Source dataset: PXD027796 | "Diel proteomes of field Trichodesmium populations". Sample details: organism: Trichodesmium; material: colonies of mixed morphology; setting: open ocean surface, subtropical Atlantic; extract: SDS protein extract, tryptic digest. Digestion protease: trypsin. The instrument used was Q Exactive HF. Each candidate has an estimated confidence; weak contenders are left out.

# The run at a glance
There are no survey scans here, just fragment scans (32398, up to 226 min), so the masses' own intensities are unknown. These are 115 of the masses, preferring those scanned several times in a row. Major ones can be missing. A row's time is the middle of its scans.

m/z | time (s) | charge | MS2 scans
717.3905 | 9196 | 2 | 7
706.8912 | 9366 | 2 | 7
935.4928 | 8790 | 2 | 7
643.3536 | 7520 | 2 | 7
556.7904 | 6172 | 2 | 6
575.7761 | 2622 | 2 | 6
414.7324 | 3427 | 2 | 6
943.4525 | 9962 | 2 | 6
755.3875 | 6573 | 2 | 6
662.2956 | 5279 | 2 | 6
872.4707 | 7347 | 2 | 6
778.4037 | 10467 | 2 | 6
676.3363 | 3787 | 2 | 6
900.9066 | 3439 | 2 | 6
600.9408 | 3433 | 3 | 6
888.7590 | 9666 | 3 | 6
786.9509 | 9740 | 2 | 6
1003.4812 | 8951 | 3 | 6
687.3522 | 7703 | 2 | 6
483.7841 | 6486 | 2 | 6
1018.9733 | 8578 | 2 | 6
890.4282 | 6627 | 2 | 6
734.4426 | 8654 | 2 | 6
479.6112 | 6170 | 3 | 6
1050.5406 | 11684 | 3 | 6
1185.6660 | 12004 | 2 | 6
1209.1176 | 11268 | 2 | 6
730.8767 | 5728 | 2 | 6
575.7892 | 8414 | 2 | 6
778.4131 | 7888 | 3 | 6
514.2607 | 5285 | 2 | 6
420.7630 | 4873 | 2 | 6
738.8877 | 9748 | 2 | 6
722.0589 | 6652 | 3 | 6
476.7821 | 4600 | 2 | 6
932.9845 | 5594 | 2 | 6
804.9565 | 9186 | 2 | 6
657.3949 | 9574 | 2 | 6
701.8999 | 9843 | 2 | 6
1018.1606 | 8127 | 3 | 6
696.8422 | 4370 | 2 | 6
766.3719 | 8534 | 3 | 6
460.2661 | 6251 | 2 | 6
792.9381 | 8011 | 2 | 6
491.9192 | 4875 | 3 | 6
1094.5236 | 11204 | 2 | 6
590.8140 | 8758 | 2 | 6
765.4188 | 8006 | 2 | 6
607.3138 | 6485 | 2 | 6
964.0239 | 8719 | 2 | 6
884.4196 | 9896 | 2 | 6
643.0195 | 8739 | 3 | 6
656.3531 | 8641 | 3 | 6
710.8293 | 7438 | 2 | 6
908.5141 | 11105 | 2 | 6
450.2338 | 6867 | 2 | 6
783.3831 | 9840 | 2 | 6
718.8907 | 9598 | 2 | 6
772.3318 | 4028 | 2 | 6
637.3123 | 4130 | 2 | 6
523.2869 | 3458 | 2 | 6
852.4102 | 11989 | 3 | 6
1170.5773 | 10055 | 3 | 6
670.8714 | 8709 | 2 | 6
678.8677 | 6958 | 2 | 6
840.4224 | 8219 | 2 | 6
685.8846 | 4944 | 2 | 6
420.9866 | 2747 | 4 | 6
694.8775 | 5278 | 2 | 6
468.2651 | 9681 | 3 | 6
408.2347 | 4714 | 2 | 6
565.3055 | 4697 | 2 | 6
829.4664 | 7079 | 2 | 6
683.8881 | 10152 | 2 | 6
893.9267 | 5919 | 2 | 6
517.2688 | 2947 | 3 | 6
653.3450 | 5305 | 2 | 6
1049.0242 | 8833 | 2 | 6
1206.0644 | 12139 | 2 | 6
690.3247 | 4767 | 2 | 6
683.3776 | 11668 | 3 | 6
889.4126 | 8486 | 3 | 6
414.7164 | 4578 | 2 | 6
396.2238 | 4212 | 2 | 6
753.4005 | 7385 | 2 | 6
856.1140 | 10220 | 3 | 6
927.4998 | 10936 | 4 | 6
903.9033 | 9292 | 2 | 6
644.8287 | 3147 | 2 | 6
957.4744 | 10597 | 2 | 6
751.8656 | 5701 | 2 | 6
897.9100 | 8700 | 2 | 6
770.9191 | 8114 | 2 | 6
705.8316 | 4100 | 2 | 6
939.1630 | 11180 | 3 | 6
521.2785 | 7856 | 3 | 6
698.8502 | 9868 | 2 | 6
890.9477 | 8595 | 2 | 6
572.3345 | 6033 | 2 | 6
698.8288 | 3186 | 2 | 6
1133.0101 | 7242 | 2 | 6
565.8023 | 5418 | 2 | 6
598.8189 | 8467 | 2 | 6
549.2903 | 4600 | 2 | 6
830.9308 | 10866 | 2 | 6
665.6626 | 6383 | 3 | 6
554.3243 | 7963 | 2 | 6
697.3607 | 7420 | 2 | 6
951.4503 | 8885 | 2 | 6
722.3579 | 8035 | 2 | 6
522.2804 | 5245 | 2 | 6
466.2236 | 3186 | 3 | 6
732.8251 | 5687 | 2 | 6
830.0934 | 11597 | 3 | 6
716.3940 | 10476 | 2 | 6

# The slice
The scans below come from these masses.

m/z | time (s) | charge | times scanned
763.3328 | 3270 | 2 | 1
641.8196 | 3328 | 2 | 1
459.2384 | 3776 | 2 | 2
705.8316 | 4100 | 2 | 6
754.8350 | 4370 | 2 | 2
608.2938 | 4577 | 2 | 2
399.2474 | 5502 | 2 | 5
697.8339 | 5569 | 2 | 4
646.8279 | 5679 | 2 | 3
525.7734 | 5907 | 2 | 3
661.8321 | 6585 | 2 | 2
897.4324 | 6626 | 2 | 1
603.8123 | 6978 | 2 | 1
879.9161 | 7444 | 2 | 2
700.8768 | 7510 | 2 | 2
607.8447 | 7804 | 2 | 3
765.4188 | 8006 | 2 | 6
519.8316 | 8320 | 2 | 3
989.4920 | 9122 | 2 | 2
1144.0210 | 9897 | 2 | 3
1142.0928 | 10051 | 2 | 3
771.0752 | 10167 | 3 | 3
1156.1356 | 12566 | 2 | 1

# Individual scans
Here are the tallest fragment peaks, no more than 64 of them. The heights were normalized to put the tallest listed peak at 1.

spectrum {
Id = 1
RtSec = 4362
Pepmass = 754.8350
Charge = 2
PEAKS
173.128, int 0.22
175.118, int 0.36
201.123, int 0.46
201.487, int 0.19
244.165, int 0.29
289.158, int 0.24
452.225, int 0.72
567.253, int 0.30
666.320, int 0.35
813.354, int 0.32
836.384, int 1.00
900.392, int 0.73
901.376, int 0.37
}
Fragment ions: 175.118 = y1 +R; 452.225 = y3 +YN; 567.253 = y4 +D; 666.320 = y5 +V; 813.354 = y6 +M(+15.99); 900.392 = y7 +S; 201.123 = b2 +LS; 836.384 = y7-CH4SO; 173.128 = a2
ID: LSGSTYSM(+15.99)VDYNR
Probability: 99%
Runners-up: -

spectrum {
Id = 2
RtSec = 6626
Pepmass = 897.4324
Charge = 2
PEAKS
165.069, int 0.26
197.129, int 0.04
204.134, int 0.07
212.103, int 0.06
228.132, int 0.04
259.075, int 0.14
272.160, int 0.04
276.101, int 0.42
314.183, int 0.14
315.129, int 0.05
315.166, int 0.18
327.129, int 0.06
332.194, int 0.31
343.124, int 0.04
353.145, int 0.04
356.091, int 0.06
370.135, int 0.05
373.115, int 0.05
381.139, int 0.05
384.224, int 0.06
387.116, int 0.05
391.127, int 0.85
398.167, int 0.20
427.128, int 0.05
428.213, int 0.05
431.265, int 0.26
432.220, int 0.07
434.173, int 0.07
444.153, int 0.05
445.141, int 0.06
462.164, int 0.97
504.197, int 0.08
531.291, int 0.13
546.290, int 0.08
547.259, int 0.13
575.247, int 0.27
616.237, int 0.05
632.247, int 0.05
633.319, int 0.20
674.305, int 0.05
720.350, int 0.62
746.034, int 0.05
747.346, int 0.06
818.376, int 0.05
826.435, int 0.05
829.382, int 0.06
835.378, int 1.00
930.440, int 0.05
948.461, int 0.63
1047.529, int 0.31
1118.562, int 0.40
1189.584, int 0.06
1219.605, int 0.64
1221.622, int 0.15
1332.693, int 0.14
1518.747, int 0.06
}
Fragment ions: 204.134 = y2 +GK; 332.194 = y3 +Q; 431.265 = y4 +V; 546.290 = y5 +D; 633.319 = y6 +S; 720.350 = y7 +S; 835.378 = y8 +N(+0.98); 948.461 = y9 +I; 1047.529 = y10 +V; 1118.562 = y11 +A; 1219.605 = y12 +T; 1332.693 = y13 +I; 1518.747 = y15 +DA; 276.101 = b2 +M(+15.99)Q; 391.127 = b3 +D; 462.164 = b4 +A; 575.247 = b5 +I; 314.183 = y3-H2O; 315.166 = y3-NH3; 930.440 = y9-H2O; 212.103 = b2-CH4SO; 259.075 = b2-NH3; 327.129 = b3-CH4SO; 373.115 = b3-H2O; 398.167 = b4-CH4SO; 444.153 = b4-H2O; 445.141 = b4-NH3; 829.382 = b8-NH3; 228.132 = VQ internal; 272.160 = TAV internal; 315.129 = QDA internal; 428.213 = QDAI internal
ID: M(+15.99)QDAITAVIN(+0.98)SSDVQGK
Probability: 99%
Runners-up: -

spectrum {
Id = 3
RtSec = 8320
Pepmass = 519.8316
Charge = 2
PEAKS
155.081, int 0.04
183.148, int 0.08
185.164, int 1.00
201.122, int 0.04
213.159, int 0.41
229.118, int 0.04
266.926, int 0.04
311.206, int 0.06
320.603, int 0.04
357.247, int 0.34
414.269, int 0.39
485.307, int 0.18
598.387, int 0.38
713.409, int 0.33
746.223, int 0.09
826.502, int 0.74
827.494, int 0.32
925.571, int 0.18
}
Fragment ions: 357.247 = y3 +PIK; 414.269 = y4 +G; 485.307 = y5 +A; 598.387 = y6 +I; 713.409 = y7 +D; 826.502 = y8 +I; 925.571 = y9 +V; 213.159 = b2 +IV; 185.164 = a2; 155.081 = GP internal; 201.122 = ID-CO internal; 229.118 = ID internal
ID: IVIDIAGPIK
Probability: 99%
Runners-up: -

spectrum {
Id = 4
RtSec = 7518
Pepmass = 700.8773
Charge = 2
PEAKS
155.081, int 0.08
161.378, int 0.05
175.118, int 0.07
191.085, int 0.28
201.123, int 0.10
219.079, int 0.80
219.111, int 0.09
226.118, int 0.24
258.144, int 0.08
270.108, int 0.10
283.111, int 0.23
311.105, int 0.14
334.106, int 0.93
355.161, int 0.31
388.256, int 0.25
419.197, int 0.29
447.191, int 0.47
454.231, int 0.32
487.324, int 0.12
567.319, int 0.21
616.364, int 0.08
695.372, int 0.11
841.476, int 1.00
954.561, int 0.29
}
Fragment ions: 388.256 = y3 +LQK; 487.324 = y4 +V; 616.364 = y5 +Q(+0.98); 841.476 = y7 +PQ; 954.561 = y8 +L; 219.079 = b2 +M(+15.99)A; 334.106 = b3 +D; 447.191 = b4 +I; 258.144 = y2-NH3; 155.081 = b2-CH4SO; 270.108 = b3-CH4SO; 191.085 = a2; 419.197 = a4; 226.118 = PQ internal; 355.161 = PQQ(+0.98) internal; 454.231 = PQQ(+0.98)V internal; 695.372 = PQQ(+0.98)VLQ internal
ID: M(+15.99)ADILPQQ(+0.98)VLQK
Probability: 90%
Runners-up: M(+15.99)ADILPQ(+0.98)QVLQK (10%)
Localization is not certain.

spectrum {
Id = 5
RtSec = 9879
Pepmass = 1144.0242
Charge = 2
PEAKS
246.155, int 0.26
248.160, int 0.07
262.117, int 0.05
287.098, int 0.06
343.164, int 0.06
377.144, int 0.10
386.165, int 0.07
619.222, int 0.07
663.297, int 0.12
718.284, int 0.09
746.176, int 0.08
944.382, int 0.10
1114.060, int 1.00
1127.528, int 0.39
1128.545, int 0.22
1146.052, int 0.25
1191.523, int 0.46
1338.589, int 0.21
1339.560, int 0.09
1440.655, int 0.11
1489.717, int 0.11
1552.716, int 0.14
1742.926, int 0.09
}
Fragment ions: 248.160 = y2 +TK; 663.297 = y6; 1191.523 = y11; 1338.589 = y12 +F; 1552.716 = y14 +LT; 1127.528 = y11-CH4SO; 619.222 = b6-NH3; 718.284 = b7-NH3; 287.098 = NDG internal; 377.144 = FND internal; 386.165 = NDGV internal
ID: AMFNDGVLTFPAM(+15.99)NVNDADTK
Probability: 35%
Runners-up: -

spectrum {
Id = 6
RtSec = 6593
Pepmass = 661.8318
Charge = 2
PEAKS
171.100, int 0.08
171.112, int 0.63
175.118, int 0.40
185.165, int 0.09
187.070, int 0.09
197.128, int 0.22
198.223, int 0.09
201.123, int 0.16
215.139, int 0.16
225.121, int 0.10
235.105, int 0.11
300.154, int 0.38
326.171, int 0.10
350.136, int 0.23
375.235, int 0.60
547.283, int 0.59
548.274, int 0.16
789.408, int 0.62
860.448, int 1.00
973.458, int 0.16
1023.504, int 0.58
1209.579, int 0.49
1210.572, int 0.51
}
Fragment ions: 175.118 = y1 +R; 375.235 = y3 +VT; 547.283 = y5 +GD; 789.408 = y7 +EL; 860.448 = y8 +A; 1023.504 = y9 +Y; 1209.579 = y11 +GE; 171.112 = b2 +IG; 300.154 = b3 +E; 187.070 = GE internal; 201.123 = VT internal; 235.105 = YA internal; 350.136 = GEY internal; 1210.572 = y11 M+1
ID: IGEYAELGDVTR
Probability: 99%
Runners-up: -

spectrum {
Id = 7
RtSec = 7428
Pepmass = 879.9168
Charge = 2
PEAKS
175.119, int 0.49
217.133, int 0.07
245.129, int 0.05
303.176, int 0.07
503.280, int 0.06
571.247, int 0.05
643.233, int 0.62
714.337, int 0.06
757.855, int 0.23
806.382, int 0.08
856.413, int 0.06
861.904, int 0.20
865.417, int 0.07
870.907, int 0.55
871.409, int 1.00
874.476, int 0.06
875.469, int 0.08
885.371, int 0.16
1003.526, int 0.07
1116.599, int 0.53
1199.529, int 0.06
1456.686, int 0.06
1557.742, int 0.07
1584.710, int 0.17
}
Fragment ions: 175.119 = y1 +R; 303.176 = y2 +Q; 874.476 = y8; 1003.526 = y9 +E; 1116.599 = y10 +L; 714.337 = y13^2+ +SSD(+21.98); 757.855 = y14^2+ +S; 806.382 = y15^2+ +P; 245.129 = b2 +FP; 643.233 = b6; 885.371 = b8 +LE; 1199.529 = b11 +SVQ; 1584.710 = b15; 217.133 = a2; 870.907 = precursor-H2O^2+; 871.409 = precursor-NH3^2+
ID: FPSSSDLESVQGSIQR, carrying a sodium ion in place of a proton (+21.982 Da) at an undetermined site
Probability: 90%
Runners-up: -

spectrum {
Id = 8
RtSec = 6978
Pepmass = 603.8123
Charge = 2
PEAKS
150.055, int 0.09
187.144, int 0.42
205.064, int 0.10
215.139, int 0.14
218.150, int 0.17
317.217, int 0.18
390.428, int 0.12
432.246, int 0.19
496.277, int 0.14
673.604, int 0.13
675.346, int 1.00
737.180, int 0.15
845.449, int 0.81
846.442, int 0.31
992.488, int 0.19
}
Fragment ions: 218.150 = y2 +AK; 317.217 = y3 +V; 432.246 = y4 +D; 675.346 = y6 +GW; 845.449 = y8 +GL; 992.488 = y9 +M(+15.99); 215.139 = b2 +LT; 187.144 = a2; 205.064 = M(+15.99)G internal
ID: LTM(+15.99)GLGWDVAK
Probability: 99%
Runners-up: -

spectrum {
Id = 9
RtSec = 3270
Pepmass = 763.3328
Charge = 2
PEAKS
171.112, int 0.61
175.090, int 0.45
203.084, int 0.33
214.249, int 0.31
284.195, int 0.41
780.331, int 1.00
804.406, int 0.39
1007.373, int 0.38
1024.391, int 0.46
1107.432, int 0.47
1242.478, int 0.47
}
Fragment ions: 780.331 = y7; 1024.391 = y9 +DE; 1242.478 = y11 +AM(+15.99); 171.112 = b2 +GI; 284.195 = b3 +L; 1007.373 = y9-NH3; 1107.432 = y10-CH4SO
ID: GILAM(+15.99)DESNGTC(+57.02)NK
Probability: 90%
Runners-up: -

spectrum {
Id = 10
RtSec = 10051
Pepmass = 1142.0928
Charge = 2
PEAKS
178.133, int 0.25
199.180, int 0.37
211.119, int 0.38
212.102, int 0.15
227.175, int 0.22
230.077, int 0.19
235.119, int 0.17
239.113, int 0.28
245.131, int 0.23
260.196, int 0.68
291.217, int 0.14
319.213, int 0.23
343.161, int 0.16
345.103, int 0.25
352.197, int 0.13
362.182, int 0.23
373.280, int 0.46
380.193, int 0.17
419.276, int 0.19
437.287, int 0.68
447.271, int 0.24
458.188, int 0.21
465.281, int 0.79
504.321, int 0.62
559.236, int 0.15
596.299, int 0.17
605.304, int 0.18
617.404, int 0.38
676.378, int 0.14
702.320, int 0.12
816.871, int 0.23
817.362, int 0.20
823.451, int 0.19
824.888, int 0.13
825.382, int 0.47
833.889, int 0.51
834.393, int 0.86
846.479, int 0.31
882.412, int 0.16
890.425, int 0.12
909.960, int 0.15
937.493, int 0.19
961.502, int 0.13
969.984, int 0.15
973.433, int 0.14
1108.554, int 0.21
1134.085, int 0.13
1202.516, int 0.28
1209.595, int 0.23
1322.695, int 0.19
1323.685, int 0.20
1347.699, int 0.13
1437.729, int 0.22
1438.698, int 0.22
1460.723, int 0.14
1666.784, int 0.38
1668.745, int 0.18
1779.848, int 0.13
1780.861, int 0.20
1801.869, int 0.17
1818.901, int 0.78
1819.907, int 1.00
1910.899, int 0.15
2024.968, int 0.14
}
Fragment ions: 260.196 = y2 +IK; 373.280 = y3 +L; 504.321 = y4 +M; 617.404 = y5 +I; 846.479 = y7 +ND; 961.502 = y8 +D; 1460.723 = y13; 1818.901 = y16 +PNF; 909.960 = y16^2+; 227.175 = b2 +II; 465.281 = b4 +TH; 676.378 = b6 +PN; 823.451 = b7 +F; 937.493 = b8 +N; 1108.554 = b10 +GN; 1209.595 = b11 +T; 605.304 = b11^2+; 1322.695 = b12 +L; 1437.729 = b13 +D; 1666.784 = b15 +ND; 833.889 = b15^2+; 1779.848 = b16 +I; 890.425 = b16^2+; 1910.899 = b17 +M; 1801.869 = y16-NH3; 969.984 = y17-NH3^2+; 447.271 = b4-H2O; 596.299 = b11-H2O^2+; 824.888 = b15-H2O^2+; 825.382 = b15-NH3^2+; 199.180 = a2; 437.287 = a4; 211.119 = TH-CO internal; 212.102 = PN internal; 230.077 = DN internal; 235.119 = HP internal; 239.113 = TH internal; 245.131 = IM internal; 343.161 = LDN internal; 345.103 = DND internal; 352.197 = ITH internal; 458.188 = LDND internal; 834.393 = b15^2+ M+1; 1780.861 = b16 M+1; 1819.907 = y16 M+1
ID: IITHPNFNGNTLDNDIMLIK
Probability: 99%
Runners-up: -

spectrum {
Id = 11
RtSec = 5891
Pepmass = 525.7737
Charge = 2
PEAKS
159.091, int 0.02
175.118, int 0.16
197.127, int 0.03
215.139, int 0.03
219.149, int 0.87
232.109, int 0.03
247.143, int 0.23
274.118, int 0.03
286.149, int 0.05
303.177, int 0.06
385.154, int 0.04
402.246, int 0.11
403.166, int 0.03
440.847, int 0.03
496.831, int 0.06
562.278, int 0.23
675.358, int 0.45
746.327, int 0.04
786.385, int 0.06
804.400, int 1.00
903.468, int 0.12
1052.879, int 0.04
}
Fragment ions: 175.118 = y1 +R; 303.177 = y2 +Q; 402.246 = y3 +V; 562.278 = y4 +C(+57.02); 675.358 = y5 +L; 804.400 = y6 +E; 903.468 = y7 +V; 247.143 = b2 +FV; 286.149 = y2-NH3; 786.385 = y6-H2O; 219.149 = a2; 385.154 = ELC(+57.02)-H2O internal; 403.166 = ELC(+57.02) internal
ID: FVELC(+57.02)VQR
Probability: 99%
Runners-up: -

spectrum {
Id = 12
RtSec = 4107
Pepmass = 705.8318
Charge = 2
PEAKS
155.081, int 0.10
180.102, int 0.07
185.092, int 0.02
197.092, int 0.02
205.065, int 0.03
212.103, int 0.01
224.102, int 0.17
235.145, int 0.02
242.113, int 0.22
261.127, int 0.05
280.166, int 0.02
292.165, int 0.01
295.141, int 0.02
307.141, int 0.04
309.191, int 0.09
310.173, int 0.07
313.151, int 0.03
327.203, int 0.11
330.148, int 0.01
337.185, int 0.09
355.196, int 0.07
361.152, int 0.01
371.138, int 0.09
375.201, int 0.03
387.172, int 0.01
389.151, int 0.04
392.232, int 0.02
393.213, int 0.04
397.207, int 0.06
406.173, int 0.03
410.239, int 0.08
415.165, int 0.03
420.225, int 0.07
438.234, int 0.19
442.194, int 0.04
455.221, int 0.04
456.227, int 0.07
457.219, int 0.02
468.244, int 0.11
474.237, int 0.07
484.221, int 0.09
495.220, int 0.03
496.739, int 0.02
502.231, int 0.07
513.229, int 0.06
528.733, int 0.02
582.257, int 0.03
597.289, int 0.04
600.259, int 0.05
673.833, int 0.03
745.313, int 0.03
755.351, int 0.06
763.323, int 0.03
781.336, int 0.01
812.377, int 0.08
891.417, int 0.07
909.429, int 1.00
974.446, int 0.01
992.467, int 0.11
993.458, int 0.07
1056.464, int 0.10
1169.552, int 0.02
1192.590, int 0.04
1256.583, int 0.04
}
Fragment ions: 310.173 = y2 +YK; 397.207 = y3 +S; 468.244 = y4 +A; 597.289 = y5 +E; 755.351 = y7 +GT; 812.377 = y8 +G; 909.429 = y9 +P; 455.221 = y9^2+; 1056.464 = y10 +M(+15.99); 528.733 = y10^2+; 1169.552 = y11 +L; 1256.583 = y12 +S; 155.081 = b2 +GP; 242.113 = b3 +S; 355.196 = b4 +L; 502.231 = b5 +M(+15.99); 292.165 = y2-H2O; 891.417 = y9-H2O; 992.467 = y10-CH4SO; 496.739 = y10-CH4SO^2+; 224.102 = b3-H2O; 337.185 = b4-H2O; 438.234 = b5-CH4SO; 484.221 = b5-H2O; 327.203 = a4; 474.237 = a5; 673.833 = precursor-CH4SO^2+; 185.092 = PS internal; 212.103 = PGG internal; 261.127 = LM(+15.99) internal; 313.151 = PGGT internal; 442.194 = PGGTE internal; 513.229 = PGGTEA internal
ID: GPSLM(+15.99)PGGTEASYK
Probability: 99%
Runners-up: -

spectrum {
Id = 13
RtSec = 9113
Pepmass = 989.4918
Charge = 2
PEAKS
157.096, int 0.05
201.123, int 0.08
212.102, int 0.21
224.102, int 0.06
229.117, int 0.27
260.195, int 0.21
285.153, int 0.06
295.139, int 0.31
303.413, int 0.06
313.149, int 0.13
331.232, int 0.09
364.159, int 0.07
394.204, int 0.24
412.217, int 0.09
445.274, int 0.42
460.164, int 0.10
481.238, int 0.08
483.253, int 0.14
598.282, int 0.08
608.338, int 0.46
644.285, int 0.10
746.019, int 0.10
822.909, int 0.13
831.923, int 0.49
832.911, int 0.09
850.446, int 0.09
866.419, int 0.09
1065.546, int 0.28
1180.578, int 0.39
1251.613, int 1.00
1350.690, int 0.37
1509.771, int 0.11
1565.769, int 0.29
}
Fragment ions: 260.195 = y2 +LK; 331.232 = y3 +A; 445.274 = y4 +N; 608.338 = y5 +Y; 1065.546 = y9; 1180.578 = y10 +D; 1251.613 = y11 +A; 1350.690 = y12 +V; 1565.769 = y15 +GGT; 831.923 = y16^2+ +P; 229.117 = b2 +ID; 822.909 = y16-H2O^2+; 866.419 = y17-H2O^2+; 201.123 = a2; 212.102 = PGG internal; 313.149 = PGGT internal; 412.217 = PGGTV internal; 460.164 = DSQE internal; 483.253 = PGGTVA internal
ID: IDSPGGTVADSQEIYNALK
Probability: 99%
Runners-up: -

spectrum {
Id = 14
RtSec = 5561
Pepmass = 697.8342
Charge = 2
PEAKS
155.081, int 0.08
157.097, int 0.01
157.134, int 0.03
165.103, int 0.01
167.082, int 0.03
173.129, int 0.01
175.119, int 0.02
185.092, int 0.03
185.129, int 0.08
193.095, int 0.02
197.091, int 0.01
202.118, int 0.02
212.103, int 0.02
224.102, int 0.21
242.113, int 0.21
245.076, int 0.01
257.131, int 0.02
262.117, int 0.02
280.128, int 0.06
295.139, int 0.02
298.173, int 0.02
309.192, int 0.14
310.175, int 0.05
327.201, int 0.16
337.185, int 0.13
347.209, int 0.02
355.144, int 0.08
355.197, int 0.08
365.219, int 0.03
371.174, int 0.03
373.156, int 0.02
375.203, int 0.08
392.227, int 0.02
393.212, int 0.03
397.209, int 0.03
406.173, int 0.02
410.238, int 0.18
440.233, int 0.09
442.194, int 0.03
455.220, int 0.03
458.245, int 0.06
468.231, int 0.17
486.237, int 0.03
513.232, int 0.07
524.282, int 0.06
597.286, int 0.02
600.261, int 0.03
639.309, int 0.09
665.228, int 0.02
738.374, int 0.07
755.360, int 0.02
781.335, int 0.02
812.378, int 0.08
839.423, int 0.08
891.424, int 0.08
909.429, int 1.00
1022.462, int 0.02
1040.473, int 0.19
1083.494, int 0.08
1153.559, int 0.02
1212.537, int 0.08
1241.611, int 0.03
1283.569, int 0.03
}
Relative to scan 12, this peptide measures about 16.00 Da lighter. The peaks in common include scan 12's b4, y2, y3, y5, y7, y8, y9 and y9^2+. Moved by the same mass: scan 12's b5 to 486.237, y10 to 1040.473, y11 to 1153.559.
Fragment ions: 310.175 = y2 +YK; 397.209 = y3 +S; 597.286 = y5 +EA; 755.360 = y7 +GT; 812.378 = y8 +G; 909.429 = y9 +P; 455.220 = y9^2+; 1040.473 = y10 +M; 1153.559 = y11 +L; 155.081 = b2 +GP; 242.113 = b3 +S; 355.197 = b4 +L; 486.237 = b5 +M; 891.424 = y9-H2O; 1022.462 = y10-H2O; 224.102 = b3-H2O; 337.185 = b4-H2O; 468.231 = b5-H2O; 327.201 = a4; 458.245 = a5; 157.097 = PS-CO internal; 167.082 = PS-H2O internal; 185.092 = PS internal; 212.103 = PGG internal; 442.194 = PGGTE internal; 513.232 = PGGTEA internal
ID: GPSLMPGGTEASYK
Probability: 99%
Runners-up: -

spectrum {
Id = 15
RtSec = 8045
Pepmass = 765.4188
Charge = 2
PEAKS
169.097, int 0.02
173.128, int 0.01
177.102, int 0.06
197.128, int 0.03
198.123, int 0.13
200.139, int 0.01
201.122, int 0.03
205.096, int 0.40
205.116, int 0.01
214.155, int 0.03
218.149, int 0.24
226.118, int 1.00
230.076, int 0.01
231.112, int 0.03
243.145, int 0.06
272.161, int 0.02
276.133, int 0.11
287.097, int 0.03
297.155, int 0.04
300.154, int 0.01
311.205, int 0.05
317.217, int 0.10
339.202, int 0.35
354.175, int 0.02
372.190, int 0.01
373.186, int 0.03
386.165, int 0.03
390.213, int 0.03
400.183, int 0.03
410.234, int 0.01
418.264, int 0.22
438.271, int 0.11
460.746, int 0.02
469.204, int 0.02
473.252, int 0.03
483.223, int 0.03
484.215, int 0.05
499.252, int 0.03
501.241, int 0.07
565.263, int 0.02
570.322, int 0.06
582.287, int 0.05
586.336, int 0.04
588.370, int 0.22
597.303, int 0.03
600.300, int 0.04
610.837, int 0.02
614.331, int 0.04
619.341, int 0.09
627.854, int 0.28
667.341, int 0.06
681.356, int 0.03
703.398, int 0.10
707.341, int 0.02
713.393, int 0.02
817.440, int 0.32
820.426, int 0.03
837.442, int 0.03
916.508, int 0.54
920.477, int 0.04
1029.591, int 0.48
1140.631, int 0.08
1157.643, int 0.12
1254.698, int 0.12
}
Fragment ions: 218.149 = y2 +AK; 317.217 = y3 +V; 418.264 = y4 +T; 588.370 = y6 +GI; 703.398 = y7 +D; 817.440 = y8 +N; 916.508 = y9 +V; 1029.591 = y10 +I; 1157.643 = y11 +Q; 1254.698 = y12 +P; 627.854 = y12^2+; 205.096 = b2 +FG; 276.133 = b3 +A; 373.186 = b4 +P; 501.241 = b5 +Q; 614.331 = b6 +I; 713.393 = b7 +V; 200.139 = y2-H2O; 201.122 = y2-NH3; 1140.631 = y11-NH3; 570.322 = y11-H2O^2+; 619.341 = y12-NH3^2+; 484.215 = b5-NH3; 597.303 = b6-NH3; 177.102 = a2; 473.252 = a5; 586.336 = a6; 169.097 = AP internal; 198.123 = PQ-CO internal; 226.118 = PQ internal; 230.076 = ND internal; 272.161 = GIT internal; 287.097 = NDG internal; 297.155 = APQ internal; 339.202 = PQI internal; 354.175 = GAPQ internal; 386.165 = VNDG internal; 400.183 = NDGI internal; 438.271 = PQIV internal; 667.341 = PQIVND internal
ID: FGAPQIVNDGITVAK
Probability: 95%
Runners-up: -

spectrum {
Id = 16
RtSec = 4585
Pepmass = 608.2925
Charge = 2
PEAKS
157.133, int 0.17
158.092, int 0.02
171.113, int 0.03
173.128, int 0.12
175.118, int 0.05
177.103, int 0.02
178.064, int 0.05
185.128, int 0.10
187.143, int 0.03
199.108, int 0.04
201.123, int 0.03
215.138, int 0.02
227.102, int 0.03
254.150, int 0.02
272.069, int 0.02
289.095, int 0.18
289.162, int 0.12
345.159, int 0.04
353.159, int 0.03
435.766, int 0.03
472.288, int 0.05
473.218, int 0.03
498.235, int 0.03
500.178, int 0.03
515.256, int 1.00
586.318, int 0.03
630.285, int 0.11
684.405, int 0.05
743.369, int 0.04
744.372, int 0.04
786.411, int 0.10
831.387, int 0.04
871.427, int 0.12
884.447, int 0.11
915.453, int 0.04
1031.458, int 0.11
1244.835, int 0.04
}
Fragment ions: 175.118 = y1 +R; 289.162 = y2 +N; 515.256 = y4 +PE; 630.285 = y5 +D; 743.369 = y6 +L; 871.427 = y7 +Q; 1031.458 = y8 +C(+57.02); 185.128 = b2 +AL; 345.159 = b3 +C(+57.02); 473.218 = b4 +Q; 158.092 = y1-NH3; 498.235 = y4-NH3; 157.133 = a2; 199.108 = PE-CO internal; 227.102 = PE internal; 289.095 = C(+57.02)Q internal
ID: ALC(+57.02)QLDPENR
Probability: 99%
Runners-up: -

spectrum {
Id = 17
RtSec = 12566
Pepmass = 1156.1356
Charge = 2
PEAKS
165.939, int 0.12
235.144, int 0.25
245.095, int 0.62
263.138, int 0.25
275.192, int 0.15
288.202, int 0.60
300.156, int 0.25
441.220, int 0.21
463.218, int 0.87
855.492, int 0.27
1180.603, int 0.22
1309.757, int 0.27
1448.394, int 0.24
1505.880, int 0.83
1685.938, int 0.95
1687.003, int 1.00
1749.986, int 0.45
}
Fragment ions: 288.202 = y2 +IR; 855.492 = y7; 1309.757 = y11; 1505.880 = y13 +PV; 1749.986 = y15 +PM(+15.99); 263.138 = b2 +YV; 463.218 = b4 +EA; 235.144 = a2; 245.095 = PM(+15.99) internal; 300.156 = VEA internal
ID: YVEAVPM(+15.99)PVLEVLPLIEDIR
Probability: 90%
Runners-up: -

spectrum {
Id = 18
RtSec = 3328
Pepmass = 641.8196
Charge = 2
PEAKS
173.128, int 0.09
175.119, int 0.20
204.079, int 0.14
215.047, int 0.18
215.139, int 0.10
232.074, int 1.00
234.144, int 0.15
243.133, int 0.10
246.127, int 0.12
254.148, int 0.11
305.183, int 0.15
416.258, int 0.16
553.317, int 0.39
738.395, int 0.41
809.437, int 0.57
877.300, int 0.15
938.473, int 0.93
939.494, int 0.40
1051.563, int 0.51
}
Fragment ions: 175.119 = y1 +R; 416.258 = y4 +GLA; 553.317 = y5 +H; 738.395 = y7 +NA; 809.437 = y8 +A; 938.473 = y9 +E; 1051.563 = y10 +I; 232.074 = b2 +AC(+57.02); 204.079 = a2; 215.139 = IE-CO internal; 243.133 = IE internal
ID: AC(+57.02)IEANAHGLAR
Probability: 99%
Runners-up: -

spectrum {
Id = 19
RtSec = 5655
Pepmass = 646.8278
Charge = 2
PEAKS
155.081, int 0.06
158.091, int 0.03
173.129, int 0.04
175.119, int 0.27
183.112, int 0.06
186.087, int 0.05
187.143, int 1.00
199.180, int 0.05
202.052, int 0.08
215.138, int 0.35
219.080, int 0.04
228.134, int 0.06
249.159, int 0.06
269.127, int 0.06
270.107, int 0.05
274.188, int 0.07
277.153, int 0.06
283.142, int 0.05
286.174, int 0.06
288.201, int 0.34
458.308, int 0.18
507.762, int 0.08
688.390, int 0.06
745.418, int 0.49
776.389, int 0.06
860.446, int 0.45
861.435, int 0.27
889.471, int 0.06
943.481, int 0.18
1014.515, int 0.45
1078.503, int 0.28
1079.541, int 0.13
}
Fragment ions: 175.119 = y1 +R; 288.201 = y2 +I; 458.308 = y4 +GL; 688.390 = y6 +TE; 745.418 = y7 +G; 860.446 = y8 +D; 215.138 = b2 +TI; 286.174 = b3 +A; 158.091 = y1-NH3; 943.481 = y9-CH4SO; 1014.515 = y10-CH4SO; 187.143 = a2; 219.080 = AM(+15.99) internal
ID: TIAM(+15.99)DGTEGLIR
Probability: 98%
Runners-up: -

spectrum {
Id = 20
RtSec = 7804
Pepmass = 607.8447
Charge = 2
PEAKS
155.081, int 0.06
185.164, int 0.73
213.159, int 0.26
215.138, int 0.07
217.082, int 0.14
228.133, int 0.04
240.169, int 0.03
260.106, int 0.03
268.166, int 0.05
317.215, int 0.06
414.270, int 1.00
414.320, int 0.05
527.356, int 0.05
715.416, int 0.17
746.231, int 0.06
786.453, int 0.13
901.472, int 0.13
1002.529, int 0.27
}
Fragment ions: 317.215 = y3 +GIK; 414.270 = y4 +P; 527.356 = y5 +I; 715.416 = y7 +GM; 786.453 = y8 +A; 901.472 = y9 +D; 1002.529 = y10 +T; 213.159 = b2 +VI; 185.164 = a2; 155.081 = PG internal; 215.138 = IT internal; 217.082 = TD internal; 260.106 = AGM internal; 268.166 = IPG internal
ID: VITDAGMIPGIK
Probability: 99%
Runners-up: -

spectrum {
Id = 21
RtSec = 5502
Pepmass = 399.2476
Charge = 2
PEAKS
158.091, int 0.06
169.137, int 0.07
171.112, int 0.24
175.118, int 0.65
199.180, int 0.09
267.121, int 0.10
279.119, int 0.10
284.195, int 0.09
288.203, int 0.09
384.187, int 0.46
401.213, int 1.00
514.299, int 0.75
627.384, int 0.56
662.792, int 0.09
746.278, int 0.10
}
Fragment ions: 175.118 = y1 +R; 288.203 = y2 +L; 514.299 = y4 +PE; 627.384 = y5 +I; 171.112 = b2 +GI; 284.195 = b3 +I; 158.091 = y1-NH3
ID: GIIPELR
Probability: 55%
Runners-up: GLLLPER (35%)
Another sequence also explains some of the peaks.

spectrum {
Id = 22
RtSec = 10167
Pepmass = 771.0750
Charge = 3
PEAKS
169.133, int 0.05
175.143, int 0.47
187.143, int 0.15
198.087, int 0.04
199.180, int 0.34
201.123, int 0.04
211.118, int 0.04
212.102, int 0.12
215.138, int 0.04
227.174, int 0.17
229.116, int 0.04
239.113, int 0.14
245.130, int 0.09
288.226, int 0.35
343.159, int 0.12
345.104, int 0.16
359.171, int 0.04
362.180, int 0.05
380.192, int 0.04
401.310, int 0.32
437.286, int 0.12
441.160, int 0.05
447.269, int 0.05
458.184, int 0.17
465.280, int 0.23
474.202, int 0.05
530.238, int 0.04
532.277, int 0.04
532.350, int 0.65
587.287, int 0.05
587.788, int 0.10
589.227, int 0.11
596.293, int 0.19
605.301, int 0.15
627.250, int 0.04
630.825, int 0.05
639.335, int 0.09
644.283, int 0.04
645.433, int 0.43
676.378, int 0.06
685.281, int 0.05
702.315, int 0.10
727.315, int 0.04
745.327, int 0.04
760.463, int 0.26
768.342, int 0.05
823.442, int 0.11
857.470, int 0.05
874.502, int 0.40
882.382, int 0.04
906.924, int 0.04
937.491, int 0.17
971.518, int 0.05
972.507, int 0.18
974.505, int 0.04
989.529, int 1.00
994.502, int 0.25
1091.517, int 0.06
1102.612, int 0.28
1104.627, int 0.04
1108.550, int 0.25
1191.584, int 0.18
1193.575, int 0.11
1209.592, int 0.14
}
Fragment ions: no ion series assigned
ID: no peptide assigned

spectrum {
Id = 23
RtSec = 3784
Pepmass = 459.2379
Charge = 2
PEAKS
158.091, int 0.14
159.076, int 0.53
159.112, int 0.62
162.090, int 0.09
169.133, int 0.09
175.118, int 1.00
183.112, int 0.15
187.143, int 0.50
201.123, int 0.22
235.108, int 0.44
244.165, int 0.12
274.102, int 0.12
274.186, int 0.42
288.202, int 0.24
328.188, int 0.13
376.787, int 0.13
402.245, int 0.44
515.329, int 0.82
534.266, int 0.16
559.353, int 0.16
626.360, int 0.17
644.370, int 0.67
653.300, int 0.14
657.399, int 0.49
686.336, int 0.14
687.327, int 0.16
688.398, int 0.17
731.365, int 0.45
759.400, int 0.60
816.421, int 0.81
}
Fragment ions: 175.118 = y1 +R; 288.202 = y2 +I; 402.245 = y3 +N; 515.329 = y4 +L; 644.370 = y5 +E; 759.400 = y6 +D; 159.076 = b2 +SA; 274.102 = b3 +D; 158.091 = y1-NH3; 626.360 = y5-H2O
ID: SADELNIR
Probability: 65%
Runners-up: TGDELNIR (20%)
Another sequence also explains some of the peaks.

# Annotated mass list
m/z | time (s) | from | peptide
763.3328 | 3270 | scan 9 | GILAM(+15.99)DESNGTC(+57.02)NK
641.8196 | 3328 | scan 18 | AC(+57.02)IEANAHGLAR
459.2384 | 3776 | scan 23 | SADELNIR (uncertain)
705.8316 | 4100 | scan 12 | GPSLM(+15.99)PGGTEASYK
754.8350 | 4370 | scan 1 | LSGSTYSM(+15.99)VDYNR
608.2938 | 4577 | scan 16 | ALC(+57.02)QLDPENR
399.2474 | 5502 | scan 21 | GIIPELR (uncertain)
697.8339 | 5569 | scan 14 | GPSLMPGGTEASYK
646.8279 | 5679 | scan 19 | TIAM(+15.99)DGTEGLIR
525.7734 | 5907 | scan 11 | FVELC(+57.02)VQR
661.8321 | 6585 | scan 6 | IGEYAELGDVTR
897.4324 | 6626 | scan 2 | M(+15.99)QDAITAVIN(+0.98)SSDVQGK
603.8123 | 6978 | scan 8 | LTM(+15.99)GLGWDVAK
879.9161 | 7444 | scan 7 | FPSSSDLESVQGSIQR + a sodium ion in place of a proton (+21.982 Da) (site open)
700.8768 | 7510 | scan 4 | M(+15.99)ADILPQQ(+0.98)VLQK (site uncertain)
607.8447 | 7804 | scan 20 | VITDAGMIPGIK
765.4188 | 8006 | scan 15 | FGAPQIVNDGITVAK
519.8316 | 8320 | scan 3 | IVIDIAGPIK
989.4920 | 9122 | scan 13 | IDSPGGTVADSQEIYNALK
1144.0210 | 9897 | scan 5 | AMFNDGVLTFPAM(+15.99)NVNDADTK (only a guess)
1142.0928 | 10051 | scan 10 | IITHPNFNGNTLDNDIMLIK
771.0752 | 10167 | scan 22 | unknown
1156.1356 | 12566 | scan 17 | YVEAVPM(+15.99)PVLEVLPLIEDIR